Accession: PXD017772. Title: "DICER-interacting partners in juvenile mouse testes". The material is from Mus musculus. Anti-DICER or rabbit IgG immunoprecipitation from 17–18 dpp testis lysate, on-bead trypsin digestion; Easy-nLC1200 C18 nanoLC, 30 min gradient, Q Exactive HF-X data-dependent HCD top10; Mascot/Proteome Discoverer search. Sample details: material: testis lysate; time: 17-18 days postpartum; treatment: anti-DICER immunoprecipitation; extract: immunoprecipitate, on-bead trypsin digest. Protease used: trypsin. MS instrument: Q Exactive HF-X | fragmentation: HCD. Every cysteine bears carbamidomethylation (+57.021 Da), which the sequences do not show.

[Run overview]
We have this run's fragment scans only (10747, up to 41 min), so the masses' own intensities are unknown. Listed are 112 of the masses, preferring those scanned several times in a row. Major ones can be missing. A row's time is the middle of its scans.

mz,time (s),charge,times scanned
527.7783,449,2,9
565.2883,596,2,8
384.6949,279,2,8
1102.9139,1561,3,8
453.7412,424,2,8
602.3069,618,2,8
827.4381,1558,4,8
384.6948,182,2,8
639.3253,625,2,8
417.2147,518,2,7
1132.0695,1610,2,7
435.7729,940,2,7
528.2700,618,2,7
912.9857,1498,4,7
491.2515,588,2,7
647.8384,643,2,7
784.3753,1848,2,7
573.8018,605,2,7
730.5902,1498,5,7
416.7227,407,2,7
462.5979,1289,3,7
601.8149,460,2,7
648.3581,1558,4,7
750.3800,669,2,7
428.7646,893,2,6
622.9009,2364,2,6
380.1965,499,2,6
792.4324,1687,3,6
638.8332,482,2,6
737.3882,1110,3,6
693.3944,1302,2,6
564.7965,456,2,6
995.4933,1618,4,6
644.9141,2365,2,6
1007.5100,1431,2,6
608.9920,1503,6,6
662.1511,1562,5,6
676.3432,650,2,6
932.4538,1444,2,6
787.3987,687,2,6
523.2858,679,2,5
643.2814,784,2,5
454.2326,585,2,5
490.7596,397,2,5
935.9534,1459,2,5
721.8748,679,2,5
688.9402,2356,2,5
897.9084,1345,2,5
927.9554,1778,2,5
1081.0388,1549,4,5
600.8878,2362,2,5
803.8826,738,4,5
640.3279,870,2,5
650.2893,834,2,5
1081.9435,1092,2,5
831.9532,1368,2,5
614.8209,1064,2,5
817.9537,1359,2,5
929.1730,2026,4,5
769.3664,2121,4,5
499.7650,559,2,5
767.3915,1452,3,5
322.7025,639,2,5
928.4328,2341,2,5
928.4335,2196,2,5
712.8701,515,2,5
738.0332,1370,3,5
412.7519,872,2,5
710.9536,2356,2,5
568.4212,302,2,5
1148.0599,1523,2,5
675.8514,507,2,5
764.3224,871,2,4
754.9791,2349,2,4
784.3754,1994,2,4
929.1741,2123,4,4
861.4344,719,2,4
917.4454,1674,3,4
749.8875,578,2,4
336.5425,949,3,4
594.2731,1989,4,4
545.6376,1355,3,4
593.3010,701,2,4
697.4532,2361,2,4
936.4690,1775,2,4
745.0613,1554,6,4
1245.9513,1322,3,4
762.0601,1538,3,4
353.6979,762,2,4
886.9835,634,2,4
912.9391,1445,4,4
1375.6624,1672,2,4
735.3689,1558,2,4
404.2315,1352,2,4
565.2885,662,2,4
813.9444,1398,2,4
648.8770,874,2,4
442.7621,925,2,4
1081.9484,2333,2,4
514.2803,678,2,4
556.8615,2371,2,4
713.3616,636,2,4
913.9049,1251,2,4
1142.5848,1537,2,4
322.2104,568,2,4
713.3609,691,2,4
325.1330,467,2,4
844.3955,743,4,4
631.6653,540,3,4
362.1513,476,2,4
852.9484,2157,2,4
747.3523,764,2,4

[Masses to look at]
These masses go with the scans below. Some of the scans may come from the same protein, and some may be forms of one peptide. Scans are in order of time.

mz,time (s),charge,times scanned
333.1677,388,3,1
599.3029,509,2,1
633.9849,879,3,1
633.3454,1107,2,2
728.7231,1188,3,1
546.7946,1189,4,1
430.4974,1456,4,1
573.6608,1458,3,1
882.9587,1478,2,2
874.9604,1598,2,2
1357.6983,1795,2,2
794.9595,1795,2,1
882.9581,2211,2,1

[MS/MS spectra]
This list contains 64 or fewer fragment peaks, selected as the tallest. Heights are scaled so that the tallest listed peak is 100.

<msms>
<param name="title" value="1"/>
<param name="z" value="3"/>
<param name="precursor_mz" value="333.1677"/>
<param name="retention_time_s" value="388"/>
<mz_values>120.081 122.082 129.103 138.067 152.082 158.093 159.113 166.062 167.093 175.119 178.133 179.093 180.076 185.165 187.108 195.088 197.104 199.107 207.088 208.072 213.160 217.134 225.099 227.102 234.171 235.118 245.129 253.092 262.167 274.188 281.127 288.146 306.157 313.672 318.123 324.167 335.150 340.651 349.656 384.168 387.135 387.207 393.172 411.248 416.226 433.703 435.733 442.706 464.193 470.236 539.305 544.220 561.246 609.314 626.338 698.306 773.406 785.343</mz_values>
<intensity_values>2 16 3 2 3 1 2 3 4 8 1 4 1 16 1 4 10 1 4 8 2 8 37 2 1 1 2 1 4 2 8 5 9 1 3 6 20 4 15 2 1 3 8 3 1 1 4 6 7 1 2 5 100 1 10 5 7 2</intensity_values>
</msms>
Assignments:
175.119,y_1
335.150,y_2
464.193,y_3
561.246,y_4
281.127,y_4^2
698.306,y_5
349.656,y_5^2
785.343,y_6
393.172,y_6^2
442.706,y_7^2
213.160,b_2
158.093,y_1-NH3
318.123,y_2-NH3
544.220,y_4-NH3
340.651,y_5-H2O^2
384.168,y_6-H2O^2
433.703,y_7-H2O^2
185.165,a_2
159.113,int VS-CO
187.108,int VS
197.104,int SH-CO
199.107,int PE-CO
207.088,int SH-H2O
225.099,int SH
227.102,int PE
235.118,int HP
306.157,int VSH-H2O
324.167,int VSH
387.135,int PEC
Top candidate: LVSHPECR
Probability: 99%
Lower-ranked matches: none found
Protein: Rac GTPase-activating protein 1 (Racgap1, Q9WVM1)

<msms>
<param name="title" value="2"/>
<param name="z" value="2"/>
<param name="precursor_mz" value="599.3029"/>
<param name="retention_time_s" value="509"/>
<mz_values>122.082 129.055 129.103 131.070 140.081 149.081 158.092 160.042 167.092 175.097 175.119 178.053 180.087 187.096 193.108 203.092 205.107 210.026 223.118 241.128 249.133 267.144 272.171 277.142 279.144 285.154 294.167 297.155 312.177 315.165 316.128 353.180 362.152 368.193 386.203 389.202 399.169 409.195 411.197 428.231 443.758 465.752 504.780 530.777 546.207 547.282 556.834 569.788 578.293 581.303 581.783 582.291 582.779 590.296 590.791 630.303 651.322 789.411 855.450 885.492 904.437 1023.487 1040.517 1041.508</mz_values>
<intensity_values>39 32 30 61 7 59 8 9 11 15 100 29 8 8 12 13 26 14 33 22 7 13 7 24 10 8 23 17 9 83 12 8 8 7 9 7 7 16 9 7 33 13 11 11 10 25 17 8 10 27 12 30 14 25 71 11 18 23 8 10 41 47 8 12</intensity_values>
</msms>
Assignments:
175.119,y_1
547.282,y_5
789.411,y_7
904.437,y_8
530.777,y_9^2
294.167,b_2
409.195,b_3
651.322,b_5
1023.487,b_9
158.092,y_1-NH3
386.203,y_7-H2O^2
277.142,b_2-NH3
590.296,precursor-H2O^2
590.791,precursor-NH3^2
Top candidate: HRDLELSGDR
Probability: 99%
Lower-ranked matches: none found
Protein: Homocysteine-responsive endoplasmic reticulum-resident ubiquitin-like domain member 1 protein (Herpud1, Q9JJK5)

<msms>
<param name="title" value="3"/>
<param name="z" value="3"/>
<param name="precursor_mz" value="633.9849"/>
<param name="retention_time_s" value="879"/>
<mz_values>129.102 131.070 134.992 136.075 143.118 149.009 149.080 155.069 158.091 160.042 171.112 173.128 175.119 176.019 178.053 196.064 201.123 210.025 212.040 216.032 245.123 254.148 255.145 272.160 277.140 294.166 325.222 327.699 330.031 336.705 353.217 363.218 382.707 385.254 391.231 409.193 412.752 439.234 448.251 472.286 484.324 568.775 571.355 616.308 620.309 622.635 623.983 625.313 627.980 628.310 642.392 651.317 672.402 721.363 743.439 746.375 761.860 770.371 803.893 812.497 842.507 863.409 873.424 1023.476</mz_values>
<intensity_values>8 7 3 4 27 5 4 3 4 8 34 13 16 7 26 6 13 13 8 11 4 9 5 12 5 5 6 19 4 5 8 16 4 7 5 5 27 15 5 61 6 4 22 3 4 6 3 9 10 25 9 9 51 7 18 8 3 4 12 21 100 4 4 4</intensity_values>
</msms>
Compared with scan 2, the neutral mass is about 702.34 Da heavier. Recurring here: scan 2's b_2, b_3, b_5, b_9 and y_1.
Assignments:
175.119,y_1
448.251,y_4
721.363,y_6
439.234,y_7^2
568.775,y_10^2
625.313,y_11^2
746.375,y_13^2
803.893,y_14^2
294.166,b_2
409.193,b_3
651.317,b_5
382.707,b_6^2
1023.476,b_9
770.371,b_13^2
863.409,b_15^2
158.091,y_1-NH3
245.123,y_2-NH3
616.308,y_5-H2O
873.424,y_15-NH3^2
277.140,b_2-NH3
761.860,b_13-NH3^2
627.980,precursor-H2O^3
628.310,precursor-NH3^3
Top candidate: HRDLELSGDRSWSVSR
Probability: 99%
Lower-ranked matches: none found
Protein: Homocysteine-responsive endoplasmic reticulum-resident ubiquitin-like domain member 1 protein (Herpud1, Q9JJK5)

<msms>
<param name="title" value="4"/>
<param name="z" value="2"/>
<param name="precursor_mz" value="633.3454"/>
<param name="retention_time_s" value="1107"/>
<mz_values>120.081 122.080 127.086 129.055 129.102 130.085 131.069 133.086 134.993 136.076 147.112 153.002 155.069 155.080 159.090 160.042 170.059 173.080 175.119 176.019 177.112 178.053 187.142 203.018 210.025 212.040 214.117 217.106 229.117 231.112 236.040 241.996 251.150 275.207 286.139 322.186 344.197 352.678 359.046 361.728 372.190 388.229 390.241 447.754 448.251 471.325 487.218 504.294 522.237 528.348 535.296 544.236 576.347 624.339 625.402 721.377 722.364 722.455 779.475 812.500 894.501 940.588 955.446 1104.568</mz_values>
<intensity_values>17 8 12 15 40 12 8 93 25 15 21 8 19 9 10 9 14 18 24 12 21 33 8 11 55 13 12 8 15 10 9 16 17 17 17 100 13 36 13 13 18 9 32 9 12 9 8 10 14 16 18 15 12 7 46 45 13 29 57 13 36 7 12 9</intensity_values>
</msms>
Assignments:
147.112,y_1
275.207,y_2
471.325,y_4
528.348,y_5
625.402,y_6
722.455,y_7
361.728,y_7^2
779.475,y_8
390.241,y_8^2
894.501,y_9
447.754,y_9^2
504.294,y_10^2
372.190,b_3
487.218,b_4
544.236,b_5
129.102,y_1-H2O
130.085,y_1-NH3
231.112,a_2
344.197,a_3
624.339,precursor-H2O^2
286.139,int IDG
448.251,int PPGPV
576.347,int PPGPVK
120.081,Imm-F
Top candidate: [Gln->pyro-Glu]-QFIDGPPGPVKK
Probability: 99%
Lower-ranked matches: none found
Protein: Rac GTPase-activating protein 1 (Racgap1, Q9WVM1)

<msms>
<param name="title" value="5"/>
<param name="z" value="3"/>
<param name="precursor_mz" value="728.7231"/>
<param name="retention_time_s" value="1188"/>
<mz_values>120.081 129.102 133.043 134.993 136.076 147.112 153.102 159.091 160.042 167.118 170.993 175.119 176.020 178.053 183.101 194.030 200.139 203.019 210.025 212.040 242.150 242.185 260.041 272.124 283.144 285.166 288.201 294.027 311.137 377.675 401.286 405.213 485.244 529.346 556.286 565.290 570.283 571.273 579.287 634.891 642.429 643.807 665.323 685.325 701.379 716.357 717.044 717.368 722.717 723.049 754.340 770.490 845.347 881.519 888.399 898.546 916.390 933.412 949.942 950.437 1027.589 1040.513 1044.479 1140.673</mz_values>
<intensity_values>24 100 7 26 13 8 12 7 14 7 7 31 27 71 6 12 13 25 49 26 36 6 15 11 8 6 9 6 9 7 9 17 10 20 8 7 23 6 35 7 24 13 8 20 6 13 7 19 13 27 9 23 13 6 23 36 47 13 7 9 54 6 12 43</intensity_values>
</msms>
Assignments:
175.119,y_1
288.201,y_2
401.286,y_3
529.346,y_4
642.429,y_5
770.490,y_6
898.546,y_7
1027.589,y_8
1140.673,y_9
634.891,y_10^2
285.166,b_2
485.244,b_4
556.286,b_5
685.325,b_6
845.347,b_7
916.390,b_8
1044.479,b_9
579.287,b_10^2
643.807,b_11^2
881.519,y_7-NH3
570.283,b_10-H2O^2
888.399,a_8
722.717,precursor-H2O^3
723.049,precursor-NH3^3
200.139,int AK
242.150,int QI
242.185,int KL
272.124,int AEA
133.043,Imm-C(cam)
Top candidate: QRAEAECAKLEQQIQLIR
Probability: 99%
Lower-ranked matches: none found
Protein: Rac GTPase-activating protein 1 (Racgap1, Q9WVM1)

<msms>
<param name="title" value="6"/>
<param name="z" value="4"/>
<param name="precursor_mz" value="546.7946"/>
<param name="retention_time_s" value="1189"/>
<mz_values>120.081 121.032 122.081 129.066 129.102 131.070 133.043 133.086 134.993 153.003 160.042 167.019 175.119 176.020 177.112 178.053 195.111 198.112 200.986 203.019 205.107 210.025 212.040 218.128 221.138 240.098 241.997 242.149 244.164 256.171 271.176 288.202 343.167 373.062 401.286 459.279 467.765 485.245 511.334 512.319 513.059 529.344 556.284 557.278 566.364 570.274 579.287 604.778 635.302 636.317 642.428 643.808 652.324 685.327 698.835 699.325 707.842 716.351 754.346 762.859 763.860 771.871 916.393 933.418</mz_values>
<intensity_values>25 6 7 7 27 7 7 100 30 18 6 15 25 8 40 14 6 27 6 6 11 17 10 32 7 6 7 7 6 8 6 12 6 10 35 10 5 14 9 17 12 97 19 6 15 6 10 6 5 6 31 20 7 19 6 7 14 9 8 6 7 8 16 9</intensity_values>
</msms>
The same neutral mass as scan 5, in a different charge state and at about the same time. Recurring here: scan 5's b_8, b_10^2, b_11^2, y_1, y_2, y_3, y_4 and y_5.
Assignments:
175.119,y_1
288.202,y_2
401.286,y_3
529.344,y_4
642.428,y_5
485.245,b_4
556.284,b_5
685.327,b_6
343.167,b_6^2
916.393,b_8
579.287,b_10^2
643.808,b_11^2
707.842,b_12^2
771.871,b_13^2
271.176,y_2-NH3
511.334,y_4-H2O
512.319,y_4-NH3
635.302,b_11-NH3^2
698.835,b_12-H2O^2
699.325,b_12-NH3^2
762.859,b_13-H2O^2
133.043,Imm-C(cam)
Top candidate: QRAEAECAKLEQQIQLIR
Probability: 99%
Lower-ranked matches: none found
Protein: Rac GTPase-activating protein 1 (Racgap1, Q9WVM1)

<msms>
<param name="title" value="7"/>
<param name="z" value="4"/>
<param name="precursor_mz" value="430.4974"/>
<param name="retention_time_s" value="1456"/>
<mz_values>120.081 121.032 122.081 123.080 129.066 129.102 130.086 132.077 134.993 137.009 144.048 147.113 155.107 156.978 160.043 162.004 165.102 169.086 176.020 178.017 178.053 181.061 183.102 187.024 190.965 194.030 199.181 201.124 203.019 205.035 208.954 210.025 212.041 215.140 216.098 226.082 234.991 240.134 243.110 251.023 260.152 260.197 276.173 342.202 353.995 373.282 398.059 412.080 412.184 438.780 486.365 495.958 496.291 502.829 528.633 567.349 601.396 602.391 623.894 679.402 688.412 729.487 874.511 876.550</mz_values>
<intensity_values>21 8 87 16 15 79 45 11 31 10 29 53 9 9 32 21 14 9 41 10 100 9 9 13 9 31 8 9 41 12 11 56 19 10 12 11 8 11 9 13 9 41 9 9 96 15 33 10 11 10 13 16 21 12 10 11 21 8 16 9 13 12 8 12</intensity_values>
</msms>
Assignments:
147.113,y_1
260.197,y_2
373.282,y_3
486.365,y_4
601.396,y_5
729.487,y_6
876.550,y_7
438.780,y_7^2
502.829,y_8^2
567.349,y_9^2
623.894,y_10^2
688.412,y_11^2
216.098,b_2
129.102,y_1-H2O
130.086,y_1-NH3
679.402,y_11-H2O^2
342.202,int DLL
120.081,Imm-F
Top candidate: TNQELEKFKDLLLK
Probability: 99%
Lower-ranked matches: none found
Protein: Rac GTPase-activating protein 1 (Racgap1, Q9WVM1)

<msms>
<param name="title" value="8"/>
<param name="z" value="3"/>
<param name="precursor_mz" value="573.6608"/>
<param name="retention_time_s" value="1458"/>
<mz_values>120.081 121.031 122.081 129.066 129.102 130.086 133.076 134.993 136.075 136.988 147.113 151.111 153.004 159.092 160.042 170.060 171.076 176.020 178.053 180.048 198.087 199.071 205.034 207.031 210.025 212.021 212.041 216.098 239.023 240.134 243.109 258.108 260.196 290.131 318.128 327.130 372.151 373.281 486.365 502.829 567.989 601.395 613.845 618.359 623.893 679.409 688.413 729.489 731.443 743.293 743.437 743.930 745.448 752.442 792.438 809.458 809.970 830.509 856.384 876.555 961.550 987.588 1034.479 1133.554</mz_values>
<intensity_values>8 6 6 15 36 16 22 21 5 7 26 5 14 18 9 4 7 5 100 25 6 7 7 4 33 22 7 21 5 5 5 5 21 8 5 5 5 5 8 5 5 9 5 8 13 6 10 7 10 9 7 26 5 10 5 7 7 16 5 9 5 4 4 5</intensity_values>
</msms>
The same neutral mass as scan 7, at another charge and at about the same time. The peaks in common include scan 7's y_3, y_4, y_5, y_6, y_7, y_8^2, y_10^2 and y_11^2.
Assignments:
147.113,y_1
260.196,y_2
373.281,y_3
486.365,y_4
601.395,y_5
729.489,y_6
876.555,y_7
502.829,y_8^2
623.893,y_10^2
688.413,y_11^2
752.442,y_12^2
809.458,y_13^2
216.098,b_2
129.102,y_1-H2O
130.086,y_1-NH3
679.409,y_11-H2O^2
743.437,y_12-H2O^2
743.930,y_12-NH3^2
198.087,b_2-H2O
199.071,b_2-NH3
327.130,b_3-NH3
567.989,precursor-NH3^3
372.151,int NQE
120.081,Imm-F
Top candidate: TNQELEKFKDLLLK
Probability: 99%
Lower-ranked matches: none found
Protein: Rac GTPase-activating protein 1 (Racgap1, Q9WVM1)

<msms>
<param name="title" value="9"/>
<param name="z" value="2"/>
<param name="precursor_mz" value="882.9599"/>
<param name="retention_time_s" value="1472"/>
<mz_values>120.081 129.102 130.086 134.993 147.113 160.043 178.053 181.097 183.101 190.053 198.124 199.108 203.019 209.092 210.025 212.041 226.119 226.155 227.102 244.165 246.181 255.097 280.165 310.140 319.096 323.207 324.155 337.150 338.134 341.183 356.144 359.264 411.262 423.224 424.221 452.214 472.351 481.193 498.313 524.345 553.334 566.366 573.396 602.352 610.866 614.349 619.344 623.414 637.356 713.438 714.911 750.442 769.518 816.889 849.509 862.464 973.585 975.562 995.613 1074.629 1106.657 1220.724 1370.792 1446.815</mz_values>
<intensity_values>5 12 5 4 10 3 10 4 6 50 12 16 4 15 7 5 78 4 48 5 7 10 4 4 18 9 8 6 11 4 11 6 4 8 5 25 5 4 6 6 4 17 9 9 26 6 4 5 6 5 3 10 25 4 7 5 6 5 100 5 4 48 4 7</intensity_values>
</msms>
Assignments:
147.113,y_1
246.181,y_2
359.264,y_3
472.351,y_4
573.396,y_5
769.518,y_7
995.613,y_9
498.313,y_9^2
1220.724,y_11
610.866,y_11^2
1446.815,y_13
190.053,b_1
319.096,b_2
129.102,y_1-H2O
130.086,y_1-NH3
553.334,y_10-H2O^2
602.352,y_11-NH3^2
714.911,y_13-H2O^2
255.097,b_2-CH4SO
481.193,b_4-CH4SO
198.124,int PQ-CO
199.108,int EP-CO
209.092,int EP-H2O
226.119,int PQ
227.102,int EP
324.155,int PEP
338.134,int EPE-H2O
356.144,int EPE
411.262,int PVTL
423.224,int PEPV
452.214,int PEPQ
524.345,int PVTLL
623.414,int PVTLLV
637.356,int PEPVTL
Top candidate: [Acetyl]-M[Oxidation]EPEPQPEPVTLLVK
Probability: 99%
Lower-ranked matches: none found
Protein: Homocysteine-responsive endoplasmic reticulum-resident ubiquitin-like domain member 1 protein (Herpud1, Q9JJK5)

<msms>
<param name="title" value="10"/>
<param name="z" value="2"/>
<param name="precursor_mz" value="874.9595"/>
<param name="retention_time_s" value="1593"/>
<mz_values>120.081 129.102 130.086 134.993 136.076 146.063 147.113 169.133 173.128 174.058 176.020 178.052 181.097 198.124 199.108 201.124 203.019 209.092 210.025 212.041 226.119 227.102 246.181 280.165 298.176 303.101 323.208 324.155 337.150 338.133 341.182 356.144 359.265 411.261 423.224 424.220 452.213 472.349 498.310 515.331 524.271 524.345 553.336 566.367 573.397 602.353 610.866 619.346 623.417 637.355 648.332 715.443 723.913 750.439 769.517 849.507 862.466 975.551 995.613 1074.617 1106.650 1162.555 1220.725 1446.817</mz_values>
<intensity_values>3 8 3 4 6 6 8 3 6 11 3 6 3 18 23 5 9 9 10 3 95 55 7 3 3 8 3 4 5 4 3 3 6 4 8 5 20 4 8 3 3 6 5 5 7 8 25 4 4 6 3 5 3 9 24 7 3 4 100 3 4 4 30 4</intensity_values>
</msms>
Against scan 9, this peptide measures about 16.00 Da lighter. The peaks in common include scan 9's y_4, y_5, y_7, y_9, y_9^2, y_11, y_11^2 and y_13. Moved by the same mass: scan 9's b_1 to 174.058, b_2 to 303.101.
Assignments:
147.113,y_1
246.181,y_2
359.265,y_3
472.349,y_4
573.397,y_5
769.517,y_7
995.613,y_9
498.310,y_9^2
1220.725,y_11
610.866,y_11^2
1446.817,y_13
723.913,y_13^2
174.058,b_1
303.101,b_2
129.102,y_1-H2O
130.086,y_1-NH3
1106.650,y_10-NH3
553.336,y_10-H2O^2
602.353,y_11-NH3^2
146.063,a_1
173.128,int VT-CO
198.124,int PQ-CO
199.108,int EP-CO
201.124,int VT
209.092,int EP-H2O
226.119,int PQ
227.102,int EP
280.165,int PVT-H2O
298.176,int PVT
324.155,int PEP
338.133,int EPE-H2O
356.144,int EPE
411.261,int PVTL
423.224,int PEPV
452.213,int PEPQ
524.271,int PEPVT
524.345,int PVTLL
637.355,int PEPVTL
648.332,int PQPEPV
Top candidate: [Acetyl]-MEPEPQPEPVTLLVK
Probability: 99%
Lower-ranked matches: none found
Protein: Homocysteine-responsive endoplasmic reticulum-resident ubiquitin-like domain member 1 protein (Herpud1, Q9JJK5)

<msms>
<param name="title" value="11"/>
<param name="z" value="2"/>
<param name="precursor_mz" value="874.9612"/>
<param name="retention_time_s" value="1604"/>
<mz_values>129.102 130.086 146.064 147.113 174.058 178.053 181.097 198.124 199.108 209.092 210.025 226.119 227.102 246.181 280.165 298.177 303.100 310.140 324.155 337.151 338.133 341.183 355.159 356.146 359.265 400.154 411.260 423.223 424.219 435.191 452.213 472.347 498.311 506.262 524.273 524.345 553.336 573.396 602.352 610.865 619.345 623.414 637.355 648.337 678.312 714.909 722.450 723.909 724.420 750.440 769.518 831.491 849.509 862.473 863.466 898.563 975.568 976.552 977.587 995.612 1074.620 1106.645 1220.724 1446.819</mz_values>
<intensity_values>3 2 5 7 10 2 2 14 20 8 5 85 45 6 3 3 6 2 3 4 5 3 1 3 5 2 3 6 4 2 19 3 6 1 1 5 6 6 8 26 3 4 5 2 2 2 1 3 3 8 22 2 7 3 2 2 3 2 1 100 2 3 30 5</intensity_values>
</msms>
Same precursor as scan 10 and at about the same time. Recurring here: scan 10's y_5, y_7, y_9, y_9^2, y_11, y_11^2, y_13 and y_13^2.
Assignments:
147.113,y_1
246.181,y_2
359.265,y_3
472.347,y_4
573.396,y_5
769.518,y_7
898.563,y_8
995.612,y_9
498.311,y_9^2
1220.724,y_11
610.865,y_11^2
1446.819,y_13
723.909,y_13^2
174.058,b_1
303.100,b_2
400.154,b_3
129.102,y_1-H2O
130.086,y_1-NH3
1106.645,y_10-NH3
553.336,y_10-H2O^2
602.352,y_11-NH3^2
714.909,y_13-H2O^2
146.064,a_1
198.124,int PQ-CO
199.108,int EP-CO
209.092,int EP-H2O
226.119,int PQ
227.102,int EP
280.165,int PVT-H2O
298.177,int PVT
324.155,int PEP
337.151,int EPQ-H2O
338.133,int EPE-H2O
355.159,int EPQ
356.146,int EPE
411.260,int PVTL
423.223,int PEPV
452.213,int PEPQ
524.273,int PEPVT
524.345,int PVTLL
623.414,int PVTLLV
637.355,int PEPVTL
648.337,int PQPEPV
678.312,int PEPQPE
Top candidate: [Acetyl]-MEPEPQPEPVTLLVK
Probability: 99%
Lower-ranked matches: none found
Protein: Homocysteine-responsive endoplasmic reticulum-resident ubiquitin-like domain member 1 protein (Herpud1, Q9JJK5)

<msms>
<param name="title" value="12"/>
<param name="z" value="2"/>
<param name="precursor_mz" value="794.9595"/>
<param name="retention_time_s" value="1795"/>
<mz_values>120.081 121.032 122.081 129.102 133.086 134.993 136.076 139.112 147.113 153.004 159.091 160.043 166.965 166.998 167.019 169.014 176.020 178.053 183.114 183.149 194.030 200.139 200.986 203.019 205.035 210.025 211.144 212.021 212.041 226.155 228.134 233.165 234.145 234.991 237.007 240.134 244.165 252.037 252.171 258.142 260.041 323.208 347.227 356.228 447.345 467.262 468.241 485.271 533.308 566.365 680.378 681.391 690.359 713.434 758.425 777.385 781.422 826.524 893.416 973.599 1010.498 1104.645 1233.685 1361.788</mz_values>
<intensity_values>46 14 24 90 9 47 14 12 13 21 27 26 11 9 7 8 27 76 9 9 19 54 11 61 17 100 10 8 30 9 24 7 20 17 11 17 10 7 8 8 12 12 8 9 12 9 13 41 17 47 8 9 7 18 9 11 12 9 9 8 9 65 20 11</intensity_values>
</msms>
Assignments:
147.113,y_1
234.145,y_2
347.227,y_3
533.308,y_4
680.378,y_5
781.422,y_6
1104.645,y_9
1233.685,y_10
1361.788,y_11
681.391,y_11^2
228.134,b_2
356.228,b_3
485.271,b_4
129.102,y_1-H2O
467.262,b_4-H2O
468.241,b_4-NH3
200.139,a_2
758.425,int PLLTFW
120.081,Imm-F
159.091,Imm-W
Top candidate: NLKEPLLTFWLSK
Probability: 99%
Lower-ranked matches: none found
Protein: Rac GTPase-activating protein 1 (Racgap1, Q9WVM1)

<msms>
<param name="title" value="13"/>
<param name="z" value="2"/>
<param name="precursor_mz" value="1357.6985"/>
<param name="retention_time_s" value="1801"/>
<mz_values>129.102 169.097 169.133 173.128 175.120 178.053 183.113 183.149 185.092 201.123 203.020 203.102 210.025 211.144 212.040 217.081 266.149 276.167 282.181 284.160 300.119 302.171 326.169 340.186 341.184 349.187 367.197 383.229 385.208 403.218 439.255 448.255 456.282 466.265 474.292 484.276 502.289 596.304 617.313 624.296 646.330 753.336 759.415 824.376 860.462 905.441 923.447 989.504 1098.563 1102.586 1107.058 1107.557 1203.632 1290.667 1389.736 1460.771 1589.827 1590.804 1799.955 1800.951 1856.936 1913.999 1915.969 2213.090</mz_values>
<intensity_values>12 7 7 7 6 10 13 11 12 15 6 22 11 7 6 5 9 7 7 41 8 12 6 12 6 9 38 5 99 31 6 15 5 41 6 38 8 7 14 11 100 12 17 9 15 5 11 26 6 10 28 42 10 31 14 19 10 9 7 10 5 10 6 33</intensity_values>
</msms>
Assignments:
175.120,y_1
276.167,y_2
646.330,y_5
759.415,y_6
860.462,y_7
989.504,y_8
1102.586,y_9
1203.632,y_10
1290.667,y_11
1389.736,y_12
1460.771,y_13
1589.827,y_14
1799.955,y_16
1913.999,y_18
2213.090,y_21
1107.058,y_21^2
203.102,b_2
302.171,b_3
403.218,b_4
502.289,b_5
185.092,b_2-H2O
284.160,b_3-H2O
385.208,b_4-H2O
484.276,b_5-H2O
1107.557,b_12-H2O
474.292,a_5
173.128,int TV-CO
183.113,int TV-H2O
183.149,int PI-CO
201.123,int TV
211.144,int PI
300.119,int PSD
340.186,int PIE
1800.951,y_16 M+1
Top candidate: TTVTVPSDGGPIEAVSTIETLPSWTR
Probability: 99%
Lower-ranked matches: none found
Protein: Rac GTPase-activating protein 1 (Racgap1, Q9WVM1)

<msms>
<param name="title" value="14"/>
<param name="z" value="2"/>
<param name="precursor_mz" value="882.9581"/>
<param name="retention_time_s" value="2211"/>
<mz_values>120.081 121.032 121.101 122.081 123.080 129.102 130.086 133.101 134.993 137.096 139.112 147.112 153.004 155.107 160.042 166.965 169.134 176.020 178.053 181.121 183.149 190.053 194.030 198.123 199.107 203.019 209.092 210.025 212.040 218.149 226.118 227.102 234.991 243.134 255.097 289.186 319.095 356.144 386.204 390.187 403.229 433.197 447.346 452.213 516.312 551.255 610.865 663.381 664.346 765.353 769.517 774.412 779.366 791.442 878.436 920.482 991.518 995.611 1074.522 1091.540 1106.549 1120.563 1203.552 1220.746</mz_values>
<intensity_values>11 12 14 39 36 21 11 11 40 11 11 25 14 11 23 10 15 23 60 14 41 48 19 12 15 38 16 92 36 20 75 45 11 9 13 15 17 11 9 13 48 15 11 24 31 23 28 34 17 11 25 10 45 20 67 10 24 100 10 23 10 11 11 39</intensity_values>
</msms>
Same precursor as scan 9, but 12 min later. Shared peaks include that scan's b_1, b_2, y_1, y_7, y_9 and y_11^2.
Assignments:
147.112,y_1
769.517,y_7
995.611,y_9
610.865,y_11^2
190.053,b_1
319.095,b_2
129.102,y_1-H2O
130.086,y_1-NH3
255.097,b_2-CH4SO
Top candidate: [Acetyl]-M[Oxidation]EPEPQPEPVTLLVK
Probability: 90%
Lower-ranked matches: none found
Protein: Homocysteine-responsive endoplasmic reticulum-resident ubiquitin-like domain member 1 protein (Herpud1, Q9JJK5)

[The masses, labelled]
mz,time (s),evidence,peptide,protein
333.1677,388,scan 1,LVSHPECR,Racgap1
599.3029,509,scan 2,HRDLELSGDR,Herpud1
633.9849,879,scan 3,HRDLELSGDRSWSVSR,Herpud1
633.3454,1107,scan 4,[Gln->pyro-Glu]-QFIDGPPGPVKK,Racgap1
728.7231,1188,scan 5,QRAEAECAKLEQQIQLIR,Racgap1
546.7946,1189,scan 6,QRAEAECAKLEQQIQLIR,Racgap1
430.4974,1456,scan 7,TNQELEKFKDLLLK,Racgap1
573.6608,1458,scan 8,TNQELEKFKDLLLK,Racgap1
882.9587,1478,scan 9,[Acetyl]-M[Oxidation]EPEPQPEPVTLLVK,Herpud1
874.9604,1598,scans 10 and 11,[Acetyl]-MEPEPQPEPVTLLVK,Herpud1
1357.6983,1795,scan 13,TTVTVPSDGGPIEAVSTIETLPSWTR,Racgap1
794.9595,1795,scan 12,NLKEPLLTFWLSK,Racgap1
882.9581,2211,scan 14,[Acetyl]-M[Oxidation]EPEPQPEPVTLLVK,Herpud1

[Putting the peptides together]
- Scans 1, 4, 5, 6, 7, 8, 12 and 13: 6 peptides of Rac GTPase-activating protein 1 (Racgap1, Q9WVM1). These scans cover residues 48-61, 88-105, 190-201, 220-245, 322-329 and 429-441 of its 628 residues.
- Scans 2, 3, 9, 10, 11 and 14: 3 peptides of Homocysteine-responsive endoplasmic reticulum-resident ubiquitin-like domain member 1 protein (Herpud1, Q9JJK5). These scans cover residues 1-15 and 21-36 of its 391 residues.